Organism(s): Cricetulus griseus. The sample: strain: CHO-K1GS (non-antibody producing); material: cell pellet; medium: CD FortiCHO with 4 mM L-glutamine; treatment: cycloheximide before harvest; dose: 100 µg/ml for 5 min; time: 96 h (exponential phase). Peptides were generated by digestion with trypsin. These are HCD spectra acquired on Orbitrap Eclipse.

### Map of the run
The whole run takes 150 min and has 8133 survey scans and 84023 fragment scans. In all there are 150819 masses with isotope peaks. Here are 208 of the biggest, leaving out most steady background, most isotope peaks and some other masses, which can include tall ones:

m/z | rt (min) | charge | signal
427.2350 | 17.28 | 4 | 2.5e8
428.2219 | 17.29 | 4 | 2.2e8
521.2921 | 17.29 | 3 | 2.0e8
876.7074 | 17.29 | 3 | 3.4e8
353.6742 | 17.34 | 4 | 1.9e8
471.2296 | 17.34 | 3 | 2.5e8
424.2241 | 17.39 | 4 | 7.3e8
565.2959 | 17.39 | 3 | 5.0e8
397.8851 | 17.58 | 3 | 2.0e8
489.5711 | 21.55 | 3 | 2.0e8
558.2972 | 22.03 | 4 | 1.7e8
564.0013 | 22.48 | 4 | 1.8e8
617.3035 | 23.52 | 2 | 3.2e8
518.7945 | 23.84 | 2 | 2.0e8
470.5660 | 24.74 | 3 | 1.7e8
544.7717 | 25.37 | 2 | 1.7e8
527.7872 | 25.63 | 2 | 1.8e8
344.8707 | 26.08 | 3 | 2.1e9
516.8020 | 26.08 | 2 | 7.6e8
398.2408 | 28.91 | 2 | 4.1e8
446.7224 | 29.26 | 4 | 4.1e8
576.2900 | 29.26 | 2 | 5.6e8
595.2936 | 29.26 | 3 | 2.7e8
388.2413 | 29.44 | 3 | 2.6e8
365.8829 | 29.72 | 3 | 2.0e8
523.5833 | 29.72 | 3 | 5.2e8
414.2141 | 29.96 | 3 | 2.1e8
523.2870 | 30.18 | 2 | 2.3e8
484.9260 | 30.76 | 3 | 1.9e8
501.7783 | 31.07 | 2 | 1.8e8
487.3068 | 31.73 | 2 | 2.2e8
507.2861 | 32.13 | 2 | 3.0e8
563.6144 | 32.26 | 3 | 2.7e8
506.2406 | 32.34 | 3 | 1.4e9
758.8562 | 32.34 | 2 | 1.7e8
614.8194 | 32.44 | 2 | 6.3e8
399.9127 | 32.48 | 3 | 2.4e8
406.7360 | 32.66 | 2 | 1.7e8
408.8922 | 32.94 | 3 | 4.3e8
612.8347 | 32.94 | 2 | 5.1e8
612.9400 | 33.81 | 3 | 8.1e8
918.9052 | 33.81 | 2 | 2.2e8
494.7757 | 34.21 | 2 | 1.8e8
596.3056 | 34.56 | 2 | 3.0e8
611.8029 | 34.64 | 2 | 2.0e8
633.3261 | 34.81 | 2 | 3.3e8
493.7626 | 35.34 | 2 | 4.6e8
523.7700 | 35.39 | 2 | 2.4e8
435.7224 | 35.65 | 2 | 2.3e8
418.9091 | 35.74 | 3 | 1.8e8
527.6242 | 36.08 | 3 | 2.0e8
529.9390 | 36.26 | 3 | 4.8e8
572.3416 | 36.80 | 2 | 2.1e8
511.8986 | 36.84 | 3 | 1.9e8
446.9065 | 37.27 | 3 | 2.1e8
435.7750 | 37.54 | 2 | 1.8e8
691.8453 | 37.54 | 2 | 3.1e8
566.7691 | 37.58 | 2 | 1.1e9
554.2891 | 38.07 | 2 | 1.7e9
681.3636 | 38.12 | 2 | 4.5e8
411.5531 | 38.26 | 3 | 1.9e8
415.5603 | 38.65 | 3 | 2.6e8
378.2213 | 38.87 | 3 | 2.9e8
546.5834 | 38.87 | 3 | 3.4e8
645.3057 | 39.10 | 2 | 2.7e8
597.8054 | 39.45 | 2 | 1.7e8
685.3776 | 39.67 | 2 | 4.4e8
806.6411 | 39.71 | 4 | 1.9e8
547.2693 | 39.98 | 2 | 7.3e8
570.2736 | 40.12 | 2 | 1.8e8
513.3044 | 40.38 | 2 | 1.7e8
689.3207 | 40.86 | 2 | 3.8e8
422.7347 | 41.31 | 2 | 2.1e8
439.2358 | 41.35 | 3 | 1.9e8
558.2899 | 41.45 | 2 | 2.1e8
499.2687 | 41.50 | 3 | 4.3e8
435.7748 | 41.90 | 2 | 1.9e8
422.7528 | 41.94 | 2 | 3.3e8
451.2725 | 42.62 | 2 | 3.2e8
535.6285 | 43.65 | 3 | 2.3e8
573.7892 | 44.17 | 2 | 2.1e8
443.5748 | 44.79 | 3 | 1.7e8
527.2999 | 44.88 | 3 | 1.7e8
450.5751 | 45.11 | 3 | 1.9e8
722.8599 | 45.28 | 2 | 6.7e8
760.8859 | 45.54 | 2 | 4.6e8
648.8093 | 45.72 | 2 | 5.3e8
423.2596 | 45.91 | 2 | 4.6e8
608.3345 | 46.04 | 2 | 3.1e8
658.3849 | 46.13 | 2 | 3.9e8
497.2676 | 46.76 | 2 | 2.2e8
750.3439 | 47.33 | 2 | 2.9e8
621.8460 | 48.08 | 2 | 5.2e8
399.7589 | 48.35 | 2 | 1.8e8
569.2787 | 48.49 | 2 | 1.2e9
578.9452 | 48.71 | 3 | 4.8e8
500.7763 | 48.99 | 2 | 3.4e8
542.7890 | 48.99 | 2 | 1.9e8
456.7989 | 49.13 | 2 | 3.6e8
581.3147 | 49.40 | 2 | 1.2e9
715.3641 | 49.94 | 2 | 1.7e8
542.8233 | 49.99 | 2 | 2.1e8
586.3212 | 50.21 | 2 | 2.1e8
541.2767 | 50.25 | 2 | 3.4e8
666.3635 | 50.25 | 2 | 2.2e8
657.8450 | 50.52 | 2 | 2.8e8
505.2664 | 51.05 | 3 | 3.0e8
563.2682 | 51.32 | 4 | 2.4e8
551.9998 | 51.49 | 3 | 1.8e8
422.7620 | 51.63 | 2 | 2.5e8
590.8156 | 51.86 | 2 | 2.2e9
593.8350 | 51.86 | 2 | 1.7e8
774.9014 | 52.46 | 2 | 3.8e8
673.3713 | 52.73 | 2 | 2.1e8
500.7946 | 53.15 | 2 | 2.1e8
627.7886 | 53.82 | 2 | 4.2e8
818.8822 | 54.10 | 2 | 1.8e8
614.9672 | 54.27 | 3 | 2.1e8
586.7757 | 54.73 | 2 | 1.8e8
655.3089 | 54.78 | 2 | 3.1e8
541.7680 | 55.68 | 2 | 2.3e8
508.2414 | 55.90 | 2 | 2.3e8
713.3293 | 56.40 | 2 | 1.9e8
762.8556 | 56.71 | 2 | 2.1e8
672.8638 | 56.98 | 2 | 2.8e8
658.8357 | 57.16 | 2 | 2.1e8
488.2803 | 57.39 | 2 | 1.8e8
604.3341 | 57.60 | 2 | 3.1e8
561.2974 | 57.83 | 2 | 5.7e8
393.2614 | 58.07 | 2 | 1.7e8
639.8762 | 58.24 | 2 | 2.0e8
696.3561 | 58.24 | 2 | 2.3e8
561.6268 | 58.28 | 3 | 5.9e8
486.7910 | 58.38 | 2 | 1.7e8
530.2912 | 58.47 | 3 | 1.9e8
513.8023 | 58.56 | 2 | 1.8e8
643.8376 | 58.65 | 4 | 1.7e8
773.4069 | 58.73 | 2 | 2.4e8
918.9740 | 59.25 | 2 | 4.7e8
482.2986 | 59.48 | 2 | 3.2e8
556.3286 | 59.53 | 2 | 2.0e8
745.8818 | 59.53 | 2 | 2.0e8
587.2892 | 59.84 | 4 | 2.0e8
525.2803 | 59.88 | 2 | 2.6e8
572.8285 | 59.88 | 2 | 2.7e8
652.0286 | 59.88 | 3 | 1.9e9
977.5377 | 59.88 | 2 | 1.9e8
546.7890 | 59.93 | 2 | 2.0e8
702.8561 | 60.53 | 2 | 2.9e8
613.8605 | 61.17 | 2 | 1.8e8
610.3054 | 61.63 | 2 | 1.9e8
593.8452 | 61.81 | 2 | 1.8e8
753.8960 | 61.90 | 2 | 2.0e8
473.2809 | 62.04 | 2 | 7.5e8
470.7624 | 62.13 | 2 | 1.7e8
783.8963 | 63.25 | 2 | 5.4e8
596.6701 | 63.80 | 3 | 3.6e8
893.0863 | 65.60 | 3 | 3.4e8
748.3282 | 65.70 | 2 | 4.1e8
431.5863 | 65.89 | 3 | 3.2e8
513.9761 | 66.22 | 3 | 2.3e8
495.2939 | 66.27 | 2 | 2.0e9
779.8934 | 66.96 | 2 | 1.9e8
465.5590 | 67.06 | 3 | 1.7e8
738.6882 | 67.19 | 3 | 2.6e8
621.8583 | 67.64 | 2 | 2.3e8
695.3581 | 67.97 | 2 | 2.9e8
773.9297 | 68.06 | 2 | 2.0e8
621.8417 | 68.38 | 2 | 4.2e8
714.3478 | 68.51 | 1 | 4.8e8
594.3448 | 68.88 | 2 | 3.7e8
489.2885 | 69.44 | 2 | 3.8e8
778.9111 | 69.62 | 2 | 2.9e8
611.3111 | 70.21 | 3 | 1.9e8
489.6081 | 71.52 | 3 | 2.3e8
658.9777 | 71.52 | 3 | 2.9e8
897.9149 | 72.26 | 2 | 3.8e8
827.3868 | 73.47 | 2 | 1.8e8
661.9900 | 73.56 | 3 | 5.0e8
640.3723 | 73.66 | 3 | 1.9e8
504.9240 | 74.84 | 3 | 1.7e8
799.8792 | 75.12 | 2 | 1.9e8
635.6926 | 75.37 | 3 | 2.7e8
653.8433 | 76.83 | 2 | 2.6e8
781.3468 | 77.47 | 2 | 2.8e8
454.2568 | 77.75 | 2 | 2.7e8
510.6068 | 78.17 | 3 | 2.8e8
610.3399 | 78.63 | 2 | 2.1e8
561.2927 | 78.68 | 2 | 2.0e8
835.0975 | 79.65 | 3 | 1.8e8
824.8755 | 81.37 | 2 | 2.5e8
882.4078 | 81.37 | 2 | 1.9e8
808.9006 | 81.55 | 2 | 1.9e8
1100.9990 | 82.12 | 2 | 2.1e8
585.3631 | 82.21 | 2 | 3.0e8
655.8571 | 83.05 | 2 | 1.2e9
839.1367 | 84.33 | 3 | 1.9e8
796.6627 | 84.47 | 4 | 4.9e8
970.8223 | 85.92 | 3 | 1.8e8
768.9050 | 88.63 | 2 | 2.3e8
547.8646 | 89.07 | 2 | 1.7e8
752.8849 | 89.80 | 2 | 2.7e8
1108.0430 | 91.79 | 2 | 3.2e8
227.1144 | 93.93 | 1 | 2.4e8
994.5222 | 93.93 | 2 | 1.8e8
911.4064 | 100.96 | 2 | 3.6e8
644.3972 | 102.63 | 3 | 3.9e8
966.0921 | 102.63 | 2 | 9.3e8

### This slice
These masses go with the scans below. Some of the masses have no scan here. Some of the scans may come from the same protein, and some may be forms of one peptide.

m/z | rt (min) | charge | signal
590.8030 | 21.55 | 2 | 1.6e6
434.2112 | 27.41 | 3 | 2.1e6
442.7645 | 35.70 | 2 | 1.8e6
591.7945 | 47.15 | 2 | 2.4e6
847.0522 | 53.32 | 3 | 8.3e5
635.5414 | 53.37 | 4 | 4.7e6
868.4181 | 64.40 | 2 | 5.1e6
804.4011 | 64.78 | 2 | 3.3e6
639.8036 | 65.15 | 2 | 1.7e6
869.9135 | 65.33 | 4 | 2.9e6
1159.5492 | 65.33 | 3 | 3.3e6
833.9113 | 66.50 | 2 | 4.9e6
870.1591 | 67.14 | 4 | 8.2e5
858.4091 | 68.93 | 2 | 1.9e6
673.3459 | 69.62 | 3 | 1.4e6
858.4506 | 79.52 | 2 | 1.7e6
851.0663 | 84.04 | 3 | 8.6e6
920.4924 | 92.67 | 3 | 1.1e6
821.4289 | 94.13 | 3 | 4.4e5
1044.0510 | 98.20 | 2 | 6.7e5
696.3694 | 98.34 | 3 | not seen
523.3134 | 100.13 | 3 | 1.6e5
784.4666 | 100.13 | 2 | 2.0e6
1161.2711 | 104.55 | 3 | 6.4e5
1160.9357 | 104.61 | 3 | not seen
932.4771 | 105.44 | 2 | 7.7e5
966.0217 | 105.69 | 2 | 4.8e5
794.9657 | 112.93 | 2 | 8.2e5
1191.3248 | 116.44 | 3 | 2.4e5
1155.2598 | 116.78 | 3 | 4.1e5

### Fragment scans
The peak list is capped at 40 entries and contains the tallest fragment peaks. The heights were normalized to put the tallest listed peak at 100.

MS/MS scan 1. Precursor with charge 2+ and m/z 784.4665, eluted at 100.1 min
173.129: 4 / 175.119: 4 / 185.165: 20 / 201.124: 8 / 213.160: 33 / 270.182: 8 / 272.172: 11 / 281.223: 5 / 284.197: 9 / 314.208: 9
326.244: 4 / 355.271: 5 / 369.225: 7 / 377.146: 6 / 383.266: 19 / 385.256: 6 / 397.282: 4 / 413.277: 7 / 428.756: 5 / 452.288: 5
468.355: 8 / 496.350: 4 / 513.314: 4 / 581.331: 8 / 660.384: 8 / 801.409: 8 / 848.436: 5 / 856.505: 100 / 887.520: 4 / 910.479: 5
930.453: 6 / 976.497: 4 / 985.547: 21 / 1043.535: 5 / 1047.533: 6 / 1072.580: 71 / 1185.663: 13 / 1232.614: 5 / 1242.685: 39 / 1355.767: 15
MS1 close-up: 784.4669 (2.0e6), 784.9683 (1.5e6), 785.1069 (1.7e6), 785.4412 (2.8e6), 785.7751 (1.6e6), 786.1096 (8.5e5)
Fragment annotation: 175.119 is y1, 272.172 is y2, 385.256 is y3, 513.314 is y4, 660.384 is y5, 856.505 is y7, 428.756 is y7 2+, 985.547 is y8, 1072.580 is y9, 1185.663 is y10, 1242.685 is y11, 1355.767 is y12, 213.160 is b2, 326.244 is b3, 383.266 is b4, 496.350 is b5, 185.165 is a2, 355.271 is a4, 468.355 is a5, 284.197 is int LLG, 397.282 is int LLGL
Putative peptide: VLLGLSEPVFQLPR (0.99)
Protein: Mitofusin-1 isoform X1 (Mfn1, A0A9J7F5F1)
Probable co-eluting peptide: SLLVIPNTLAVNAAQDSTDLVAK (3+), giving 201.124 is b2, 314.208 is b3, 413.277 is b4, 848.436 is y8, 976.497 is y9, 1047.533 is y10, 1232.614 is y12

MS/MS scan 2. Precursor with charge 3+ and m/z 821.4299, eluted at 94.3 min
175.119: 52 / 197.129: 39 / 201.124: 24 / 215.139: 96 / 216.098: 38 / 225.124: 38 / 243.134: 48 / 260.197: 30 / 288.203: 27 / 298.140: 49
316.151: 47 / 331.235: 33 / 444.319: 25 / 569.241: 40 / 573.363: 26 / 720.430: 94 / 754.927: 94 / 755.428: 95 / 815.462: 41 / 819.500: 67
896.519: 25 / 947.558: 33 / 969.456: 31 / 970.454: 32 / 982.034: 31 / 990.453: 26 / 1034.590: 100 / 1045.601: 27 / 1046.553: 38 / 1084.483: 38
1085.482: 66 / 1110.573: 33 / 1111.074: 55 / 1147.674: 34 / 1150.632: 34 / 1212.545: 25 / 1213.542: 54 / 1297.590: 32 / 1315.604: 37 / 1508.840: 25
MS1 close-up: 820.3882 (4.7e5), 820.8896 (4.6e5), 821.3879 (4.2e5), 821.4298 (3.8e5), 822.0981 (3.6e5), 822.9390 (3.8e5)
Fragment annotation: 260.197 is y2, 331.235 is y3, 444.319 is y4, 573.363 is y5, 720.430 is y6, 819.500 is y7, 947.558 is y8, 1034.590 is y9, 1147.674 is y10, 1110.573 is y19 2+, 243.134 is b2, 1315.604 is b11, 225.124 is b2-H2O, 1297.590 is b11-H2O, 215.139 is a2, 201.124 is int IS, 216.098 is int SQ, 1111.074 is y19 2+ M+1
Putative peptide: ELEEENLNKSEISQVFEIALK (0.99)
Protein: Double-stranded RNA-binding protein Staufen homolog 1 (Stau1, G3HES5)

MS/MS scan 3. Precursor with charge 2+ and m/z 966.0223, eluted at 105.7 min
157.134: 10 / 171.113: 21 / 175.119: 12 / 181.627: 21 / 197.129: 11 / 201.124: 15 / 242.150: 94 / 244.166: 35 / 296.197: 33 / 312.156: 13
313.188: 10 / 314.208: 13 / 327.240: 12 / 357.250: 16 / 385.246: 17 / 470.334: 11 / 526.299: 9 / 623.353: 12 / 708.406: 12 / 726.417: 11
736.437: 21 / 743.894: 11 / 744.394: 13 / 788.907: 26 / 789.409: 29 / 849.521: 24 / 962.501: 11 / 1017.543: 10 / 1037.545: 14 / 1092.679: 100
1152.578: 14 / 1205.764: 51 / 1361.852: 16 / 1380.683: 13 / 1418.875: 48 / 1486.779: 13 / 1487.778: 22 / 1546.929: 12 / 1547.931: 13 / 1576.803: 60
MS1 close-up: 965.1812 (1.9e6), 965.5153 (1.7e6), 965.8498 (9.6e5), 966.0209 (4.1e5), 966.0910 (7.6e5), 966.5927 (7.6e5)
Fragment annotation: 1037.545 is y9, 1152.578 is y10, 1380.683 is y12, 1576.803 is y14, 788.907 is y14 2+, 171.113 is b2, 242.150 is b3, 312.156 is int PVD, 789.409 is y14 2+ M+1
Putative peptide: GIAIPVDLDGQVNTLFMK (0.90)
Protein: Inositol 1,4,5-trisphosphate receptor (Itpr2, A0A9J7GKX5)
Probable co-eluting peptide: VTIAQGGVLPNIQAVLLPK (2+), giving 201.124 is b2, 244.166 is y2, 314.208 is b3, 357.250 is y3, 385.246 is b4, 470.334 is y4, 726.417 is b8, 1092.679 is y10, 1205.764 is y11, 1361.852 is y13, 1418.875 is y14, 1546.929 is y15

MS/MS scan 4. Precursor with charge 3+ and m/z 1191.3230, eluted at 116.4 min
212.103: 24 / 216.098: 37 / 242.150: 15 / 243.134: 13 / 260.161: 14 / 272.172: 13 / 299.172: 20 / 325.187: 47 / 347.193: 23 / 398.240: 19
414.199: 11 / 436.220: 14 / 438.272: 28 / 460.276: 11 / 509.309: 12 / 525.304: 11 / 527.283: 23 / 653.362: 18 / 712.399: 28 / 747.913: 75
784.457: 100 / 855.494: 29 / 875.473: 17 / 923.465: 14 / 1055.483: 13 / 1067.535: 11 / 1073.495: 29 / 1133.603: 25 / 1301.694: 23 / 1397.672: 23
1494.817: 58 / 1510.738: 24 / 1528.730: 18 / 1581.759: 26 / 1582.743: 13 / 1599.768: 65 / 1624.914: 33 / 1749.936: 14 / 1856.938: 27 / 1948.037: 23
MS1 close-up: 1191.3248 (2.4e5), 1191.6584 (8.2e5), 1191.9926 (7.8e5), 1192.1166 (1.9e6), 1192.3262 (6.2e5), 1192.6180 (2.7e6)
Fragment annotation: 272.172 is y2, 712.399 is y6, 1494.817 is y14, 747.913 is y14 2+, 1749.936 is y17, 875.473 is y17 2+, 1948.037 is y19, 923.465 is b9, 1133.603 is b11, 1301.694 is b13, 1624.914 is b16, 299.172 is y5-H2O 2+
Putative peptide: LSGPC[+57.0215]PTPLPLPAPLIPTPSAPPSTSSLLPLTEPR (0.60)
Protein: Uncharacterized protein LOC118238745 (LOC118238745, A0A9J7H0V1), if the peptide is right
Probable co-eluting peptide: ALNVEPDGTGLTC[+57.0215]SLAPNIISQL (2+), giving 260.161 is y2, 347.193 is y3, 398.240 is b4, 460.276 is y4, 527.283 is b5, 784.457 is y7, 855.494 is y8, 1067.535 is b11, 1528.730 is b15, 1599.768 is b16, 1856.938 is y18

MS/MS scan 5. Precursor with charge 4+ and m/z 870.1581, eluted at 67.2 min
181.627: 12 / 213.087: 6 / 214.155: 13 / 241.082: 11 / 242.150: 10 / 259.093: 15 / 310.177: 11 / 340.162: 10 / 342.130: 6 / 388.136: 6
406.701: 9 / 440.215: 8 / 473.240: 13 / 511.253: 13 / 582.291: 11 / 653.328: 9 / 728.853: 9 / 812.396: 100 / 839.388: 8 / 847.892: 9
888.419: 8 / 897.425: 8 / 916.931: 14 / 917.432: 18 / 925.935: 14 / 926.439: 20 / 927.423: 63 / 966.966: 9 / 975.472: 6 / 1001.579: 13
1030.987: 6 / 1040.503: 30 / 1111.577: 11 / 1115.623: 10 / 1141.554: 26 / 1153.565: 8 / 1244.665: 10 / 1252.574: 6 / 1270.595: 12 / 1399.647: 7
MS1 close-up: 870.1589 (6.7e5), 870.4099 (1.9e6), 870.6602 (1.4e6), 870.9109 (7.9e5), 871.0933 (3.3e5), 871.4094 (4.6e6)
Fragment annotation: 310.177 is y2, 473.240 is y3, 812.396 is y6, 406.701 is y6 2+, 927.423 is y7, 1040.503 is y8, 1141.554 is y9, 1270.595 is y10, 1399.647 is y11, 242.150 is b2, 847.892 is b18 2+, 897.425 is b19 2+, 925.935 is b20 2+, 975.472 is b21 2+, 440.215 is b4-NH3, 511.253 is b5-NH3, 582.291 is b6-NH3, 653.328 is b7-NH3, 888.419 is b19-H2O 2+, 916.931 is b20-H2O 2+, 917.432 is b20-NH3 2+, 966.966 is b21-NH3 2+, 1030.987 is b22-H2O 2+, 214.155 is a2, 213.087 is int DP, 241.082 is int EE-H2O, 259.093 is int EE, 340.162 is int PNQ, 388.136 is int EEE, 926.439 is b20 2+ M+1
Putative peptide: QLSQAAAAAATNHTADN[+0.9840]GVGVEEETLDPNQYYK (0.60); QLSQAAAAAATN[+0.9840]HTADNGVGVEEETLDPNQYYK (0.15)
Protein: Lysine--tRNA ligase (KARS1, P37879), if the peptide is right

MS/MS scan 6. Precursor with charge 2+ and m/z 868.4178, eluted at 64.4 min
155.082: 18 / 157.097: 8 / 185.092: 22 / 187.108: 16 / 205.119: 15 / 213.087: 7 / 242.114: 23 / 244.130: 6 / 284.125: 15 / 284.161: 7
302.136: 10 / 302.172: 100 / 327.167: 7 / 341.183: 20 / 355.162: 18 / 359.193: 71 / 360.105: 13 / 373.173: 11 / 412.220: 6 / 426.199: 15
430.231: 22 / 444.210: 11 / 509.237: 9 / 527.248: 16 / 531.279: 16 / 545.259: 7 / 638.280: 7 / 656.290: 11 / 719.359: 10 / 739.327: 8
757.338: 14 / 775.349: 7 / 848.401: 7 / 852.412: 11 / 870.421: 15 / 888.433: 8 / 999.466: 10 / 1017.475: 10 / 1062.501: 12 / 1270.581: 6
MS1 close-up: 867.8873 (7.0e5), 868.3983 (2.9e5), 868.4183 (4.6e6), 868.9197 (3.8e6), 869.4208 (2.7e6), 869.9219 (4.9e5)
Fragment annotation: 205.119 is y2, 302.172 is y3, 359.193 is y4, 430.231 is y5, 531.279 is y6, 719.359 is y8, 848.401 is y9, 302.136 is b3, 373.173 is b4, 444.210 is b5, 545.259 is b6, 775.349 is b8, 888.433 is b9, 1017.475 is b10, 187.108 is y2-H2O, 284.161 is y3-H2O, 341.183 is y4-H2O, 412.220 is y5-H2O, 213.087 is b2-H2O, 284.125 is b3-H2O, 355.162 is b4-H2O, 426.199 is b5-H2O, 527.248 is b6-H2O, 656.290 is b7-H2O, 757.338 is b8-H2O, 870.421 is b9-H2O, 999.466 is b10-H2O, 155.082 is int GP, 157.097 is int PS-CO, 185.092 is int PS, 242.114 is int GPS, 244.130 is int TAA, 327.167 is int TAGP
Putative peptide: ETAAATETLESTTAGPSV (0.99)
Protein: Lysine--tRNA ligase (KARS1, P37879)

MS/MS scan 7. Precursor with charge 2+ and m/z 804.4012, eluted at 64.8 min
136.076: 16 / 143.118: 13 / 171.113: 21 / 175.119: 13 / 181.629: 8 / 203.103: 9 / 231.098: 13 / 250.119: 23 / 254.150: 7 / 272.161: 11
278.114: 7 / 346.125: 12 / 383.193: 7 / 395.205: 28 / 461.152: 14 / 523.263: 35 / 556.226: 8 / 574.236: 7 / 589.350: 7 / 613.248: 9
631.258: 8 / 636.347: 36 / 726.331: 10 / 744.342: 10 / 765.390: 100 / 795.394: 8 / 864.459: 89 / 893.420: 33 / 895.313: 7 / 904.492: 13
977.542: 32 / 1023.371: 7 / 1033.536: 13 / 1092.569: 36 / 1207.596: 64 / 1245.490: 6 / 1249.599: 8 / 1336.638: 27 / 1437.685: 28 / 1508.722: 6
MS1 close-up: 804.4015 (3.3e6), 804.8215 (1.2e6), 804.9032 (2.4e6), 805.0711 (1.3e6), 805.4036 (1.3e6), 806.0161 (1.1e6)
Fragment annotation: 175.119 is y1, 395.205 is y3, 523.263 is y4, 636.347 is y5, 765.390 is y6, 864.459 is y7, 977.542 is y8, 1092.569 is y9, 1207.596 is y10, 1336.638 is y11, 1437.685 is y12, 1508.722 is y13, 171.113 is b2, 272.161 is b3, 631.258 is b6, 744.342 is b7, 254.150 is b3-H2O, 383.193 is b4-H2O, 613.248 is b6-H2O, 726.331 is b7-H2O, 143.118 is a2, 795.394 is precursor-H2O 2+, 203.103 is int TE-CO, 231.098 is int TE, 346.125 is int TED, 461.152 is int TEDD, 136.076 is imm. Y
Putative peptide: VATEDDLVEIQGYR (0.99)
Protein: Mitofusin-1 isoform X1 (Mfn1, A0A9J7F5F1)

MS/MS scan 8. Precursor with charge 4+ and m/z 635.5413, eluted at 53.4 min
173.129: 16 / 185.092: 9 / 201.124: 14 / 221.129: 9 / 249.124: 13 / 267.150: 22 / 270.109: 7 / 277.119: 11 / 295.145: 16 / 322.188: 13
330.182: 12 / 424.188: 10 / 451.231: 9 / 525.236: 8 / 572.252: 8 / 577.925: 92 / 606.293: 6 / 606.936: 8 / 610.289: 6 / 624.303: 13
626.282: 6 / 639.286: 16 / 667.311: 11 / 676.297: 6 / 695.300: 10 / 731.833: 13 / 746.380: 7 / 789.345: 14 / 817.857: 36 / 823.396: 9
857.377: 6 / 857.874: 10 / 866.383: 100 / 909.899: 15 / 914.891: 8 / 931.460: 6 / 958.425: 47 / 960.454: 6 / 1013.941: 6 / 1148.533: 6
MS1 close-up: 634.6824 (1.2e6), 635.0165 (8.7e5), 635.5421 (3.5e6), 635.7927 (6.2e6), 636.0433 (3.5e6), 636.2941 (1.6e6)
Fragment annotation: 322.188 is y2, 451.231 is y3, 695.300 is y5, 823.396 is y6, 960.454 is y7, 1148.533 is y9, 610.289 is y10 2+, 667.311 is y11 2+, 731.833 is y12 2+, 789.345 is y13 2+, 817.857 is y14 2+, 866.383 is y15 2+, 577.925 is y15 3+, 909.899 is y16 2+, 606.936 is y16 3+, 958.425 is y17 2+, 639.286 is y17 3+, 201.124 is b2, 624.303 is b5, 857.377 is y15-H2O 2+, 857.874 is y15-NH3 2+, 1013.941 is y18-H2O 2+, 330.182 is b3-H2O, 606.293 is b5-H2O, 173.129 is a2, 185.092 is int PS, 221.129 is int TF-CO, 249.124 is int TF, 267.150 is int FF-CO, 270.109 is int PGD, 277.119 is int FE, 295.145 is int FF, 424.188 is int FFE, 525.236 is int TFFE
Putative peptide: VTFFEPSPGDENATSHKEDEFR (0.99)
Protein: Double-stranded RNA-binding protein Staufen homolog 1 (Stau1, G3HES5)

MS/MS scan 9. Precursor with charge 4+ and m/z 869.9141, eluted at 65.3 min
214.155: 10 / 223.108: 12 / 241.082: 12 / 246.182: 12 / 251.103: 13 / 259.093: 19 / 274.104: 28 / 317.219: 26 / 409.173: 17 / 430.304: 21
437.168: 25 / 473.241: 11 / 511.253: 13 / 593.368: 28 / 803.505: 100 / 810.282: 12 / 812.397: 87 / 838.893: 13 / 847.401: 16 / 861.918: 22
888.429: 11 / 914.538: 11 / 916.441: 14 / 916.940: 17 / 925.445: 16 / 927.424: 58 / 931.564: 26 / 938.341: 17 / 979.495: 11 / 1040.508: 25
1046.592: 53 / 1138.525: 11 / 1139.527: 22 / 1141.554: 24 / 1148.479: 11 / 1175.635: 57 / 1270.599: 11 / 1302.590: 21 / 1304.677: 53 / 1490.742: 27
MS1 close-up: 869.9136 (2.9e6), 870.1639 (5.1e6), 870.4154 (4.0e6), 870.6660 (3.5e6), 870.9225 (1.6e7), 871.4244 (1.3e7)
Fragment annotation: 473.241 is y3, 812.397 is y6, 927.424 is y7, 1040.508 is y8, 1141.554 is y9, 1270.599 is y10, 847.401 is b18 2+, 925.445 is b20 2+, 511.253 is b5-NH3, 838.893 is b18-NH3 2+, 888.429 is b19-NH3 2+, 916.441 is b20-H2O 2+, 916.940 is b20-NH3 2+, 214.155 is a2
Putative peptide: QLSQAAAAAATNHTADNGVGVEEETLDPNQYYK (0.90)
Protein: Lysine--tRNA ligase (KARS1, P37879)

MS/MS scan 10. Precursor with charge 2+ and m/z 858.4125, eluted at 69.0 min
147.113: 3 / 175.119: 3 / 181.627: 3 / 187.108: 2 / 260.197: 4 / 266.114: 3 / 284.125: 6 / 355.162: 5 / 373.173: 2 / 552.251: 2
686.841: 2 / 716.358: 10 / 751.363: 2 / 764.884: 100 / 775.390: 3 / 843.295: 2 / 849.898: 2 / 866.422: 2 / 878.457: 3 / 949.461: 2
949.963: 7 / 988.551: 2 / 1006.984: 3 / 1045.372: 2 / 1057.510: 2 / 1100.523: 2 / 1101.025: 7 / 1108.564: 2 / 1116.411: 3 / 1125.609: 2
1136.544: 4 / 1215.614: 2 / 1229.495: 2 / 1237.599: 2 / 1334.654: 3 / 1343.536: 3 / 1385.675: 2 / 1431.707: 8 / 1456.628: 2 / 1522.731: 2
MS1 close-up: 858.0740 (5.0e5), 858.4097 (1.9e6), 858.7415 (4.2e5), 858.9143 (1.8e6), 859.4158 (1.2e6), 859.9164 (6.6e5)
Fragment annotation: 147.113 is y1, 260.197 is y2, 988.551 is y9, 1125.609 is y10, 686.841 is y12 2+, 751.363 is y13 2+, 843.295 is b7, 1045.372 is b9, 1116.411 is b10, 1229.495 is b11, 1343.536 is b12, 1456.628 is b13, 187.108 is a2, 849.898 is precursor-NH3 2+
Putative peptide: DVESC[+57.0215]HDMAALNILK (0.99)
Protein: Double-stranded RNA-binding protein Staufen homolog 1 (Stau1, G3HES5)

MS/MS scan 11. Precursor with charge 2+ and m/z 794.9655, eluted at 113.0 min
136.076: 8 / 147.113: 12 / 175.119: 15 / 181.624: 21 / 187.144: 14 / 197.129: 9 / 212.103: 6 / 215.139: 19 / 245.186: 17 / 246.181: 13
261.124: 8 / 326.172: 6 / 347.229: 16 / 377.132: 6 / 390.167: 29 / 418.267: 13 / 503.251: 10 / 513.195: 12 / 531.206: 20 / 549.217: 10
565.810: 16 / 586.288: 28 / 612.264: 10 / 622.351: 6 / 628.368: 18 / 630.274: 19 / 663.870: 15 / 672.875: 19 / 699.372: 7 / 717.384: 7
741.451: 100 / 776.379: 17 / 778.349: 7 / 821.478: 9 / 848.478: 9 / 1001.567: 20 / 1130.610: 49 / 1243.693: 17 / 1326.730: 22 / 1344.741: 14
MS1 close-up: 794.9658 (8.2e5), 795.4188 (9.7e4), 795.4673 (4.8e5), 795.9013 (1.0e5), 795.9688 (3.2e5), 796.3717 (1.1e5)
Fragment annotation: 245.186 is y2, 848.478 is y7, 628.368 is b6, 741.451 is b7, 1001.567 is b9, 1130.610 is b10, 565.810 is b10 2+, 1243.693 is b11, 622.351 is b11 2+, 1344.741 is b12, 672.875 is b12 2+, 821.478 is b8-NH3, 1326.730 is b12-H2O, 663.870 is b12-H2O 2+, 187.144 is int IT-CO, 197.129 is int IT-H2O, 215.139 is int IT, 261.124 is int PY, 390.167 is int PYE, 503.251 is int IPYE, 717.384 is int PYEITL, 136.076 is imm. Y
Putative peptide: KGELSIIPYEITLL (0.90)
Protein: Lysine--tRNA ligase (KARS1, P37879)

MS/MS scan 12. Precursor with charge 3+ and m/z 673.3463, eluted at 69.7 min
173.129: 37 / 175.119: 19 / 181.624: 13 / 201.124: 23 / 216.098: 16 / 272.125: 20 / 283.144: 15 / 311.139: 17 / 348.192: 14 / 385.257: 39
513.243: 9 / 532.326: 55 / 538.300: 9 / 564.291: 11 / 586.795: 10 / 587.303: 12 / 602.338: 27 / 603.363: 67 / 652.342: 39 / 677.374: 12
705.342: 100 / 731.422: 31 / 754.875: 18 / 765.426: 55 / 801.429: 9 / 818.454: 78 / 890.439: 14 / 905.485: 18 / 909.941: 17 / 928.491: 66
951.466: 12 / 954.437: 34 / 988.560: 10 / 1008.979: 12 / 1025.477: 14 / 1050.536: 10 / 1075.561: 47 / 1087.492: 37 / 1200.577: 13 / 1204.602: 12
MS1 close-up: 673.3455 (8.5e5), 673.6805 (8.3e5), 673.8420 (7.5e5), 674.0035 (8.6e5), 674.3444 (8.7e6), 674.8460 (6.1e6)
Fragment annotation: 175.119 is y1, 385.257 is y3, 532.326 is y4, 603.363 is y5, 731.422 is y6, 818.454 is y7, 988.560 is y9, 538.300 is y10 2+, 587.303 is b5, 1087.492 is b11, 1200.577 is b12, 801.429 is y7-NH3
Putative peptide: DKTLEGPDSSGISQAFPLR (0.99)
Protein: Uncharacterized protein LOC118238745 (LOC118238745, A0A9J7H0V1)

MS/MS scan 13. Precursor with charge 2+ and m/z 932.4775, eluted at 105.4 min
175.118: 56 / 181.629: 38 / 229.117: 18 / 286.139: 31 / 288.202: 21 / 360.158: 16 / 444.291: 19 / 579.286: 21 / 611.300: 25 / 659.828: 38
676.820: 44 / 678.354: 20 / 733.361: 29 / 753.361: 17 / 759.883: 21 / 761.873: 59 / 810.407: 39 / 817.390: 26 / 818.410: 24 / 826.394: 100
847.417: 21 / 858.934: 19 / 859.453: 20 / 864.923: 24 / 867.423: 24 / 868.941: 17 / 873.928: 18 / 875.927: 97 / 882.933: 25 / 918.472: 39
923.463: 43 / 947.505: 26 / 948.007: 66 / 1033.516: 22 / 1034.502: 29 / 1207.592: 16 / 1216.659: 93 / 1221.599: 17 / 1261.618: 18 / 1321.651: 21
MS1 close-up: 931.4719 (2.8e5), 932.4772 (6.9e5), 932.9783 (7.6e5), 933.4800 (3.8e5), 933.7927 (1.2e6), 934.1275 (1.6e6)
Fragment annotation: none made
Putative peptide: no confident match

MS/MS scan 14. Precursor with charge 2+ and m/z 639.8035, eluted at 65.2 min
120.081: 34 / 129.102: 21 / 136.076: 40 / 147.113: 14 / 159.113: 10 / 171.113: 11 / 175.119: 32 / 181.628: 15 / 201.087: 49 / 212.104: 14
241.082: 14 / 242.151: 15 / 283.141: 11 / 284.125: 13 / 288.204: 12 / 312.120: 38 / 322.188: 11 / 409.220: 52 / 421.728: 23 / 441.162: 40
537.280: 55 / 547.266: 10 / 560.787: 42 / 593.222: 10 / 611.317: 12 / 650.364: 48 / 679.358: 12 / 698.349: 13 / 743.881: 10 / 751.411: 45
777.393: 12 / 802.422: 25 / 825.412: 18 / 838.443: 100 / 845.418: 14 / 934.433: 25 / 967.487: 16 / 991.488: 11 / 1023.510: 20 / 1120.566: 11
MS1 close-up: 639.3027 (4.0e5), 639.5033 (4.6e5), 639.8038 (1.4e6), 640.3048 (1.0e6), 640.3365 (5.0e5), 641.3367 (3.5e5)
Fragment annotation: none made
Putative peptide: no reliable match

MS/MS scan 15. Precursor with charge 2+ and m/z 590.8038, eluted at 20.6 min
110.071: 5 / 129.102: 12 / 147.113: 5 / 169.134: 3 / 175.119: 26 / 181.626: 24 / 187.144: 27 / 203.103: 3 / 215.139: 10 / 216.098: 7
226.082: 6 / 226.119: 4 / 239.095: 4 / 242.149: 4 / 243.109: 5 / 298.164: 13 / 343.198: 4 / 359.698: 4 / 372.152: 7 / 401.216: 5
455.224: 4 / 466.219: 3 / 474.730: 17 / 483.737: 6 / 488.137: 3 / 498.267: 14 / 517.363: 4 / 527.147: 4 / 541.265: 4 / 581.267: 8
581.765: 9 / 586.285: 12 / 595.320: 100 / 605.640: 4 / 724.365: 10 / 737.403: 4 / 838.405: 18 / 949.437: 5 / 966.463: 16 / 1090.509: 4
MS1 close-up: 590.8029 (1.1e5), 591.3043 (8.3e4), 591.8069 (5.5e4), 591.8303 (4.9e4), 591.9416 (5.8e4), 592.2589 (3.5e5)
Fragment annotation: 175.119 is y1, 401.216 is y3, 498.267 is y4, 595.320 is y5, 298.164 is y5 2+, 724.365 is y6, 838.405 is y7, 966.463 is y8, 483.737 is y8 2+, 215.139 is b2, 343.198 is b3, 586.285 is b5, 949.437 is y8-NH3, 474.730 is y8-H2O 2+, 187.144 is a2, 242.149 is int LQ, 243.109 is int QN, 372.152 is int QNE
Putative peptide: TLQNEPPPER (0.99)
Protein: Double-stranded RNA-binding protein Staufen homolog 1 (Stau1, G3HES5)

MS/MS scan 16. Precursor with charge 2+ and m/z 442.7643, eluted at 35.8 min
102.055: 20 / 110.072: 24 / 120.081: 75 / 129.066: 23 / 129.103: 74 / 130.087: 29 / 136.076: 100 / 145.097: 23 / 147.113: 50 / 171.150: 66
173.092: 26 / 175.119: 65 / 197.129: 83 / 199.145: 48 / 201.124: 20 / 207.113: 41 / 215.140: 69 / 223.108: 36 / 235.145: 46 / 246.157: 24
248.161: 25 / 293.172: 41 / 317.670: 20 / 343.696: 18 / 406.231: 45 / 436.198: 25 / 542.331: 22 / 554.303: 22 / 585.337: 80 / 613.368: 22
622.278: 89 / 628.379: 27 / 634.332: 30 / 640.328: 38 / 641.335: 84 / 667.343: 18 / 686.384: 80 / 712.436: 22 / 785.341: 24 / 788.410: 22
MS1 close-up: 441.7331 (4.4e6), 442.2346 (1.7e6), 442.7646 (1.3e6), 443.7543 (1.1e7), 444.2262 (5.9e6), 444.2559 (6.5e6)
Fragment annotation: 175.119 is y1, 246.157 is y2, 585.337 is y5, 293.172 is y5 2+, 686.384 is y6, 343.696 is y6 2+, 199.145 is b2, 171.150 is a2, 102.055 is imm. E
Putative peptide: VVTPLEAR (0.98)
Protein: Mitofusin-1 isoform X1 (Mfn1, A0A9J7F5F1)

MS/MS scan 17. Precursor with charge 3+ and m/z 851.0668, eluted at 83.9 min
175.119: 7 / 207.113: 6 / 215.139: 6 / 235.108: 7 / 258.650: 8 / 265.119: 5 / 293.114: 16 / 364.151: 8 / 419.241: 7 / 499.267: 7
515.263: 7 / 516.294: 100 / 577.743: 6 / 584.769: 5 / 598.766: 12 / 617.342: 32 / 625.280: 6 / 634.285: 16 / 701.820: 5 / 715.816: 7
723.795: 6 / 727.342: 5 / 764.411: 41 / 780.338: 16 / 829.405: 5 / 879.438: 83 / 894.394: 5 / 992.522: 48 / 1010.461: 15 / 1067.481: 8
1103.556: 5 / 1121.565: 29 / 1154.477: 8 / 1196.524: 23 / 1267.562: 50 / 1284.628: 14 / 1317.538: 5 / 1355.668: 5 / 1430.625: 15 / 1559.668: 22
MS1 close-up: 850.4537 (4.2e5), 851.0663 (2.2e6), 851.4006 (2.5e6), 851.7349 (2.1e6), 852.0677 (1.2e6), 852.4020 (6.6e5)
Fragment annotation: 175.119 is y1, 419.241 is y3, 516.294 is y4, 258.650 is y4 2+, 617.342 is y5, 764.411 is y6, 879.438 is y7, 992.522 is y8, 1121.565 is y9, 1284.628 is y10, 1355.668 is y11, 215.139 is b2, 515.263 is b4, 727.342 is b6, 1010.461 is b9, 1067.481 is b10, 1196.524 is b11, 598.766 is b11 2+, 1267.562 is b12, 634.285 is b12 2+, 1430.625 is b13, 715.816 is b13 2+, 1559.668 is b14, 780.338 is b14 2+, 894.394 is b16 2+, 499.267 is y4-NH3, 1103.556 is y9-H2O, 625.280 is b12-H2O 2+, 207.113 is int AY-CO, 235.108 is int AY, 265.119 is int TY, 293.114 is int YE, 364.151 is int EAY
Putative peptide: ITYHPDGPEGEAYEIDFTPPFR (0.99)
Protein: Lysine--tRNA ligase (KARS1, P37879)

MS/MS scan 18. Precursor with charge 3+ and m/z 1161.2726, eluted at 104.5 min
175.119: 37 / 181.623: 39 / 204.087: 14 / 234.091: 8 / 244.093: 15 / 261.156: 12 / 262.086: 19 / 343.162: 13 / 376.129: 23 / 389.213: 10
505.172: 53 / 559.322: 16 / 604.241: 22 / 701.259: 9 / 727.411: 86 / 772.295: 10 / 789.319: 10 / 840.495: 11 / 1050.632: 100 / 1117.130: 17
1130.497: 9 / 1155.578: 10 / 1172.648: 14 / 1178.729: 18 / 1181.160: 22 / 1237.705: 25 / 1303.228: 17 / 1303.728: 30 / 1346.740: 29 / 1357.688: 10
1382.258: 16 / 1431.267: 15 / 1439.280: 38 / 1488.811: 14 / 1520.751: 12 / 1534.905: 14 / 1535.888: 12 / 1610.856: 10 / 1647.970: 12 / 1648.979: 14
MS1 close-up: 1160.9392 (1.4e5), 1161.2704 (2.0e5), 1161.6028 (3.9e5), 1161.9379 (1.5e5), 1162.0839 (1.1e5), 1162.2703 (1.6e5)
Fragment annotation: 261.156 is y2, 389.213 is y3, 559.322 is y5, 727.411 is y7, 840.495 is y8, 1050.632 is y10, 1178.729 is y11, 1534.905 is y14, 1647.970 is y15, 1117.130 is y20 2+, 1181.160 is y21 2+, 1237.705 is y22 2+, 1303.228 is y23 2+, 1346.740 is y24 2+, 1382.258 is y25 2+, 1439.280 is y26 2+, 1488.811 is y27 2+, 262.086 is b2, 376.129 is b3, 505.172 is b4, 604.241 is b5, 789.319 is b7, 1172.648 is y21-NH3 2+, 701.259 is b6-NH3, 772.295 is b7-NH3, 234.091 is a2, 244.093 is int NE, 343.162 is int NEV, 1303.728 is y23 2+ M+1, 1648.979 is y15 M+1
Putative peptide: C[+57.0215]TNEVNASMLQSQQEIIENLKPLLPAGIQNK as its M+1 isotope (0.99)
Protein: Mitofusin-1 isoform X1 (Mfn1, A0A9J7F5F1)

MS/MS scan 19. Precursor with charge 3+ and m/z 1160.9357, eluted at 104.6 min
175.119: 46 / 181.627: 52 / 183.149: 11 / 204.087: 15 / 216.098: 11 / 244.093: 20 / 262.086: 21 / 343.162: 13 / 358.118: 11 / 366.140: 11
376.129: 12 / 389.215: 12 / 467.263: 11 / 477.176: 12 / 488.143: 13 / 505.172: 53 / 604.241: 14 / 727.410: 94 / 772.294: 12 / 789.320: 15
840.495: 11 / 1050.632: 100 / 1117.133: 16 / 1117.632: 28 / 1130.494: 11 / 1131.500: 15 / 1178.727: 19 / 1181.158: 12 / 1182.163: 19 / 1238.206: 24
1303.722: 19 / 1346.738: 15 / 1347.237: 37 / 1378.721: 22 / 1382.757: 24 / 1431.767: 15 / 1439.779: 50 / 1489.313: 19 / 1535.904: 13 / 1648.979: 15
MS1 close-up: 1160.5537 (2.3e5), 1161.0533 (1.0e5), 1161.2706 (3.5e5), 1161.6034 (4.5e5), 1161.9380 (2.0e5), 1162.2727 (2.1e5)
Fragment annotation: 389.215 is y3, 727.410 is y7, 840.495 is y8, 1050.632 is y10, 1178.727 is y11, 1117.133 is y20 2+, 1181.158 is y21 2+, 1346.738 is y24 2+, 262.086 is b2, 376.129 is b3, 505.172 is b4, 604.241 is b5, 789.320 is b7, 358.118 is b3-H2O, 488.143 is b4-NH3, 772.294 is b7-NH3, 477.176 is a4, 216.098 is int TN, 244.093 is int NE, 343.162 is int NEV, 467.263 is int PAGIQ, 1117.632 is y20 2+ M+1, 1347.237 is y24 2+ M+1
Putative peptide: C[+57.0215]TNEVNASMLQSQQEIIENLKPLLPAGIQNK (0.90)
Protein: Mitofusin-1 isoform X1 (Mfn1, A0A9J7F5F1)

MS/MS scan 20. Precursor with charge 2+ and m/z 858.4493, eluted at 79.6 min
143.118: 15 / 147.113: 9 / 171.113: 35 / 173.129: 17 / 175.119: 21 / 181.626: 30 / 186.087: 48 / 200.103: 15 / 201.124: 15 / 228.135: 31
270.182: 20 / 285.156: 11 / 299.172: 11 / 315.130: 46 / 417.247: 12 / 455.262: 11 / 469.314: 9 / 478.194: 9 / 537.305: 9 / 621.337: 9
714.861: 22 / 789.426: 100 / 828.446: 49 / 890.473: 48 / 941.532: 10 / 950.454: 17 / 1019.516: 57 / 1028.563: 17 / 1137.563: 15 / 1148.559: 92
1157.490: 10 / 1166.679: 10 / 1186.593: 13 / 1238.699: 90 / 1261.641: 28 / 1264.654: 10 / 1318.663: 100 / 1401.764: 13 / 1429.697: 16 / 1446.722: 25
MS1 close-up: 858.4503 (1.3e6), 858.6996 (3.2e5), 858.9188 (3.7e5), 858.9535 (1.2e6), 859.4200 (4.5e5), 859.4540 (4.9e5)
Fragment annotation: 175.119 is y1, 417.247 is y3, 621.337 is y5, 789.426 is y7, 890.473 is y8, 1019.516 is y9, 1148.559 is y10, 1261.641 is y11, 1318.663 is y12, 1446.722 is y13, 171.113 is b2, 270.182 is b3, 455.262 is b5, 1429.697 is y13-NH3, 714.861 is y13-H2O 2+, 143.118 is a2, 186.087 is int QG, 228.135 is int VQ, 285.156 is int VQG, 299.172 is int QGL
Putative peptide: AVVQGLEETPAGFLER (0.90)
Protein: Uncharacterized protein LOC118238745 (LOC118238745, A0A9J7H0V1)

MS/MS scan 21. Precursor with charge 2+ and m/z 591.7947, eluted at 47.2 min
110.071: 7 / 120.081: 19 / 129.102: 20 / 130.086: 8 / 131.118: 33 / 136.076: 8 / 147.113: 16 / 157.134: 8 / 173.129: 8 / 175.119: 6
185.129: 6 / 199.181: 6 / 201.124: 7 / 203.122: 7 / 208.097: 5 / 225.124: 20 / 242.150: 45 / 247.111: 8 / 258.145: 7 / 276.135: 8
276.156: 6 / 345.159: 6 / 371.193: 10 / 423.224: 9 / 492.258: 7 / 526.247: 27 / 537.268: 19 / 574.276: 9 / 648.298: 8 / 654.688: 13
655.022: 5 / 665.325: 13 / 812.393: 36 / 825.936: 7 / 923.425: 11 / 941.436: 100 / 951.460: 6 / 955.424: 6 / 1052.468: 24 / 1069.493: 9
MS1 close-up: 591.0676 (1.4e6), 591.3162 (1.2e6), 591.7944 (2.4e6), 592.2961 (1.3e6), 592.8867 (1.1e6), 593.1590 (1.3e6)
Fragment annotation: 147.113 is y1, 276.156 is y2, 423.224 is y3, 537.268 is y4, 665.325 is y5, 812.393 is y6, 941.436 is y7, 1069.493 is y8, 242.150 is b2, 371.193 is b3, 129.102 is y1-H2O, 130.086 is y1-NH3, 258.145 is y2-H2O, 648.298 is y5-NH3, 923.425 is y7-H2O, 1052.468 is y8-NH3, 526.247 is y8-H2O 2+, 225.124 is b2-NH3, 276.135 is int FQ, 120.081 is imm. F
Putative peptide: LQEFQNFEK (0.99)
Protein: Mitofusin-1 isoform X1 (Mfn1, A0A9J7F5F1)

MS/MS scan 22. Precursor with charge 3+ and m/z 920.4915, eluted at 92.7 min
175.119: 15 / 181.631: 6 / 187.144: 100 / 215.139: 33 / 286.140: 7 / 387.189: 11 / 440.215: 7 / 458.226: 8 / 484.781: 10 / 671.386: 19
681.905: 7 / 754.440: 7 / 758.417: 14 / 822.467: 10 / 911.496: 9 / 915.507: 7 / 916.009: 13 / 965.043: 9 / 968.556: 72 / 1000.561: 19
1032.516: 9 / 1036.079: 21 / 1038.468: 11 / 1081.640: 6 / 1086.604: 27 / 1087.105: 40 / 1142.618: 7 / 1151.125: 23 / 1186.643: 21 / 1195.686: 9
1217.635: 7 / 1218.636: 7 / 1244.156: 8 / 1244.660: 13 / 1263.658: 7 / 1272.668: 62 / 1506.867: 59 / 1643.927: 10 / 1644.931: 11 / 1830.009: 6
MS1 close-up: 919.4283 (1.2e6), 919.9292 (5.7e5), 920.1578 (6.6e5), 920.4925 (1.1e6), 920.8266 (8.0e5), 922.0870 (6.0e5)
Fragment annotation: 175.119 is y1, 671.386 is y6, 758.417 is y7, 968.556 is y9, 484.781 is y9 2+, 1081.640 is y10, 1195.686 is y11, 1506.867 is y14, 1643.927 is y15, 822.467 is y15 2+, 1830.009 is y16, 915.507 is y16 2+, 965.043 is y17 2+, 1000.561 is y18 2+, 1036.079 is y19 2+, 1086.604 is y20 2+, 1151.125 is y21 2+, 1186.643 is y22 2+, 1244.156 is y23 2+, 1272.668 is y24 2+, 215.139 is b2, 387.189 is b4, 458.226 is b5, 1142.618 is y21-NH3 2+, 1263.658 is y24-H2O 2+, 440.215 is b5-H2O, 187.144 is a2, 286.140 is int LGD, 916.009 is y16 2+ M+1, 1087.105 is y20 2+ M+1, 1244.660 is y23 2+ M+1, 1644.931 is y15 M+1
Putative peptide: TLGDAETAAVWHPTLNLPLSPQGTIR as its M+1 isotope (0.90)
Protein: Tapasin-related protein (Tapbpl, A0A9J7GEN5)

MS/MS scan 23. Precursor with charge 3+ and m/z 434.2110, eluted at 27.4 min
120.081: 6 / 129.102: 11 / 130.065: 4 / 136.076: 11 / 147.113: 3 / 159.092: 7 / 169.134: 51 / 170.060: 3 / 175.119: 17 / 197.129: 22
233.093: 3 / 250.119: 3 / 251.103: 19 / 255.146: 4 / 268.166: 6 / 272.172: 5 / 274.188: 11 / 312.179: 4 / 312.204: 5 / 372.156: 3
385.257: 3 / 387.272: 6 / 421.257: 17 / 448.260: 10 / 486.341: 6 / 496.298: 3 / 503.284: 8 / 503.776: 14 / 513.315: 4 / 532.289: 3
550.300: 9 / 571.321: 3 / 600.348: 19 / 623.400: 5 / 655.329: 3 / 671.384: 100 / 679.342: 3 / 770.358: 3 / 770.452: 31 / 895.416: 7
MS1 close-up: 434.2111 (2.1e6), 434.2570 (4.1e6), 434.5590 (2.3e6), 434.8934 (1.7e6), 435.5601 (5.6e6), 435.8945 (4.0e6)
Fragment annotation: 175.119 is y1, 274.188 is y2, 421.257 is y3, 550.300 is y4, 679.342 is y5, 895.416 is y7, 532.289 is y4-H2O, 250.119 is a2, 120.081 is imm. F, 136.076 is imm. Y
Putative peptide: NYKSEEEFVR (0.99)
Protein: Lysine--tRNA ligase (KARS1, P37879)

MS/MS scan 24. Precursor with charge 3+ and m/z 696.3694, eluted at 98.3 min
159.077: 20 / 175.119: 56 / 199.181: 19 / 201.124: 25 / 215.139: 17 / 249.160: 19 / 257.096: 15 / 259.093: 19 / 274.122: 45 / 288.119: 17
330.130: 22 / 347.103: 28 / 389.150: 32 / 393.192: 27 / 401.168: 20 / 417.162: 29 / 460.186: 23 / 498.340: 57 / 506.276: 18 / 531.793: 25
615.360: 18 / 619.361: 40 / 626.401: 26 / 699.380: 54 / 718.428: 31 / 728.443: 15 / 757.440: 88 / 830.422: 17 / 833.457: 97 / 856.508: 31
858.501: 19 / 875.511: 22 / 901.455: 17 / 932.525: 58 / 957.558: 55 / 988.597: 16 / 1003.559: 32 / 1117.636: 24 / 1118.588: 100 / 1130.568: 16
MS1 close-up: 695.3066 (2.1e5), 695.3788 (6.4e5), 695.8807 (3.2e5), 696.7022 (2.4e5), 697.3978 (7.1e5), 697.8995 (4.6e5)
Fragment annotation: 175.119 is y1, 498.340 is y4, 626.401 is y5, 757.440 is y6, 856.508 is y7, 957.558 is y8, 159.077 is b2, 288.119 is b3, 417.162 is b4, 330.130 is int AEE
Putative peptide: SAEEITMSPAITVMQPILR (0.99)
Protein: Inositol 1,4,5-trisphosphate receptor (Itpr2, A0A9J7GKX5)

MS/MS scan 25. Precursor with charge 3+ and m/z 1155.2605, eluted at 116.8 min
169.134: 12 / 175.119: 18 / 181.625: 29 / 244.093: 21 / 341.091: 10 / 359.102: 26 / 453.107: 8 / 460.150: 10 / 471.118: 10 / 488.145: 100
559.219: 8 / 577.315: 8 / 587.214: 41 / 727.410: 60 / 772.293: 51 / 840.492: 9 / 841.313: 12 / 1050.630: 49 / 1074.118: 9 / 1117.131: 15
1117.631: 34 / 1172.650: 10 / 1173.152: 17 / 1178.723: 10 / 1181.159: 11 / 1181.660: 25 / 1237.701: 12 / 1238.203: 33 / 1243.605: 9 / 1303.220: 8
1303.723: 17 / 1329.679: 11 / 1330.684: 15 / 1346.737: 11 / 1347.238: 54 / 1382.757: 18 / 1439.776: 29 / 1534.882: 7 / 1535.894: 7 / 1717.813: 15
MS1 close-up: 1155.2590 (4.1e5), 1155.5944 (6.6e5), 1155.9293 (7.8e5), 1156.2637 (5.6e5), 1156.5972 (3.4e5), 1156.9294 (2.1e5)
Fragment annotation: 727.410 is y7, 840.492 is y8, 1050.630 is y10, 1178.723 is y11, 1534.882 is y14, 1117.131 is y20 2+, 1181.159 is y21 2+, 1237.701 is y22 2+, 1303.220 is y23 2+, 1346.737 is y24 2+, 359.102 is b3, 488.145 is b4, 587.214 is b5, 772.293 is b7, 1172.650 is y21-NH3 2+, 341.091 is b3-H2O, 471.118 is b4-NH3, 841.313 is b8-H2O, 460.150 is a4, 559.219 is a5, 244.093 is int NE, 1117.631 is y20 2+ M+1, 1173.152 is y21-NH3 2+ M+1, 1181.660 is y21 2+ M+1, 1238.203 is y22 2+ M+1, 1303.723 is y23 2+ M+1, 1535.894 is y14 M+1
Putative peptide: C[+39.9949]TNEVNASMLQSQQEIIENLKPLLPAGIQNK (0.40)
Protein: Mitofusin-1 isoform X1 (Mfn1, A0A9J7F5F1), if the peptide is right

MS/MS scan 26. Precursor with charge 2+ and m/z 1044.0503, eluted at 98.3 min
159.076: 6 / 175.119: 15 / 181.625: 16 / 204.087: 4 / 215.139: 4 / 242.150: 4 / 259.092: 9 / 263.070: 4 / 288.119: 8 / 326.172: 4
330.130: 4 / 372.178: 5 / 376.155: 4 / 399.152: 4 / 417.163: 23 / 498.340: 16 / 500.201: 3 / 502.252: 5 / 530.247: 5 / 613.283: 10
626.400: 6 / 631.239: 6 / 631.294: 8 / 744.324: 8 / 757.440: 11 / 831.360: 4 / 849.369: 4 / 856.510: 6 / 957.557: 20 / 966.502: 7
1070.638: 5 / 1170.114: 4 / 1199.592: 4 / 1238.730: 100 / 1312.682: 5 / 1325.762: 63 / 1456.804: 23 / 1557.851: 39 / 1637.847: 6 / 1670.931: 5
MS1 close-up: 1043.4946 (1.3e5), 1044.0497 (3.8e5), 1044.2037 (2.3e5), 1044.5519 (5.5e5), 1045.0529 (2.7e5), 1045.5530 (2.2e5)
Same neutral mass as scan 24, at another charge and at about the same time. Recurring here: scan 24's b3, b4, y1, y4, y5, y6, y7 and y8.
Fragment annotation: 175.119 is y1, 498.340 is y4, 626.400 is y5, 757.440 is y6, 856.510 is y7, 957.557 is y8, 1070.638 is y9, 1238.730 is y11, 1325.762 is y12, 1456.804 is y13, 1557.851 is y14, 1670.931 is y15, 159.076 is b2, 288.119 is b3, 417.163 is b4, 530.247 is b5, 631.294 is b6, 849.369 is b8, 399.152 is b4-H2O, 613.283 is b6-H2O, 744.324 is b7-H2O, 831.360 is b8-H2O, 502.252 is a5, 215.139 is int IT, 259.092 is int EE, 330.130 is int AEE, 372.178 is int EEI
Putative peptide: SAEEITMSPAITVMQPILR (0.99)
Protein: Inositol 1,4,5-trisphosphate receptor (Itpr2, A0A9J7GKX5)

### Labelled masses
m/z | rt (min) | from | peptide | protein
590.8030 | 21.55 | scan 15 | TLQNEPPPER | Stau1
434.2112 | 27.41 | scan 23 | NYKSEEEFVR | KARS1
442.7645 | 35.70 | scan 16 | VVTPLEAR | Mfn1
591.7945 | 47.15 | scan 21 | LQEFQNFEK | Mfn1
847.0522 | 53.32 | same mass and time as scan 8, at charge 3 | VTFFEPSPGDENATSHKEDEFR | Stau1
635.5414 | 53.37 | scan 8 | VTFFEPSPGDENATSHKEDEFR | Stau1
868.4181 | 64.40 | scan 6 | ETAAATETLESTTAGPSV | KARS1
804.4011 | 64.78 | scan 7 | VATEDDLVEIQGYR | Mfn1
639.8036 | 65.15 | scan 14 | no label | -
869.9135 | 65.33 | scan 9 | QLSQAAAAAATNHTADNGVGVEEETLDPNQYYK | KARS1
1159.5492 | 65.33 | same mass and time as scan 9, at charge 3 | QLSQAAAAAATNHTADNGVGVEEETLDPNQYYK | KARS1
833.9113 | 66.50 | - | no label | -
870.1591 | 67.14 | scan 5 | QLSQAAAAAATNHTADN[+0.9840]GVGVEEETLDPNQYYK (uncertain) | KARS1, if the peptide is right
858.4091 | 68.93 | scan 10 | DVESC[+57.0215]HDMAALNILK | Stau1
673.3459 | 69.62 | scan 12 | DKTLEGPDSSGISQAFPLR | Uncharacterized protein LOC118238745 (A0A9J7H0V1)
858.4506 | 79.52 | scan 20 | AVVQGLEETPAGFLER | Uncharacterized protein LOC118238745 (A0A9J7H0V1)
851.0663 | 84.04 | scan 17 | ITYHPDGPEGEAYEIDFTPPFR | KARS1
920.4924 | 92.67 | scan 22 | TLGDAETAAVWHPTLNLPLSPQGTIR as its M+1 isotope | Tapbpl
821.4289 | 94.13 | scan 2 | ELEEENLNKSEISQVFEIALK | Stau1
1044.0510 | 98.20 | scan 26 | SAEEITMSPAITVMQPILR | Itpr2
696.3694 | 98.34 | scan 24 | SAEEITMSPAITVMQPILR | Itpr2
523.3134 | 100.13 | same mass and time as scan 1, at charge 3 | VLLGLSEPVFQLPR | Mfn1
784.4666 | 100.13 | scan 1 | VLLGLSEPVFQLPR | Mfn1
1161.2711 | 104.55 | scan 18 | C[+57.0215]TNEVNASMLQSQQEIIENLKPLLPAGIQNK as its M+1 isotope | Mfn1
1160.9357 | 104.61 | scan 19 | C[+57.0215]TNEVNASMLQSQQEIIENLKPLLPAGIQNK | Mfn1
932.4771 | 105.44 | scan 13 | no label | -
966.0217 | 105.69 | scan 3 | GIAIPVDLDGQVNTLFMK | Itpr2
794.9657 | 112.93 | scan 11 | KGELSIIPYEITLL | KARS1
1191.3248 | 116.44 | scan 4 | LSGPC[+57.0215]PTPLPLPAPLIPTPSAPPSTSSLLPLTEPR (uncertain) | Uncharacterized protein LOC118238745 (A0A9J7H0V1), if the peptide is right
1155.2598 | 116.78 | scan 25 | C[+39.9949]TNEVNASMLQSQQEIIENLKPLLPAGIQNK (only a guess) | Mfn1, if the peptide is right

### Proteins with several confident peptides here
- Scans 1, 7, 16, 18, 19 and 21: 5 peptides of Mitofusin-1 isoform X1 (Mfn1, A0A9J7F5F1). These scans cover residues 48-61, 270-277, 314-322, 461-491 and 544-557 of its 741 residues. Scan 25 may belong here too.
- Scans 2, 8, 10 and 15: 4 peptides of Double-stranded RNA-binding protein Staufen homolog 1 (Stau1, G3HES5). These scans cover residues 71-80, 87-107, 295-316 and 449-463 of its 489 residues.
- Scans 3, 24 and 26: 2 peptides of Inositol 1,4,5-trisphosphate receptor (Itpr2, A0A9J7GKX5). These scans cover residues 1548-1565 and 1905-1923 of its 2701 residues.
- Scans 6, 9, 11, 17 and 23: 5 peptides of Lysine--tRNA ligase (KARS1, P37879). These scans cover residues 46-78, 162-171, 193-206, 371-392 and 580-597 of its 597 residues. Scan 5 may belong here too.
- Scans 12 and 20: 2 peptides of Uncharacterized protein LOC118238745 (LOC118238745, A0A9J7H0V1). These scans cover residues 306-324 and 463-478 of its 635 residues. Scan 4 may belong here too.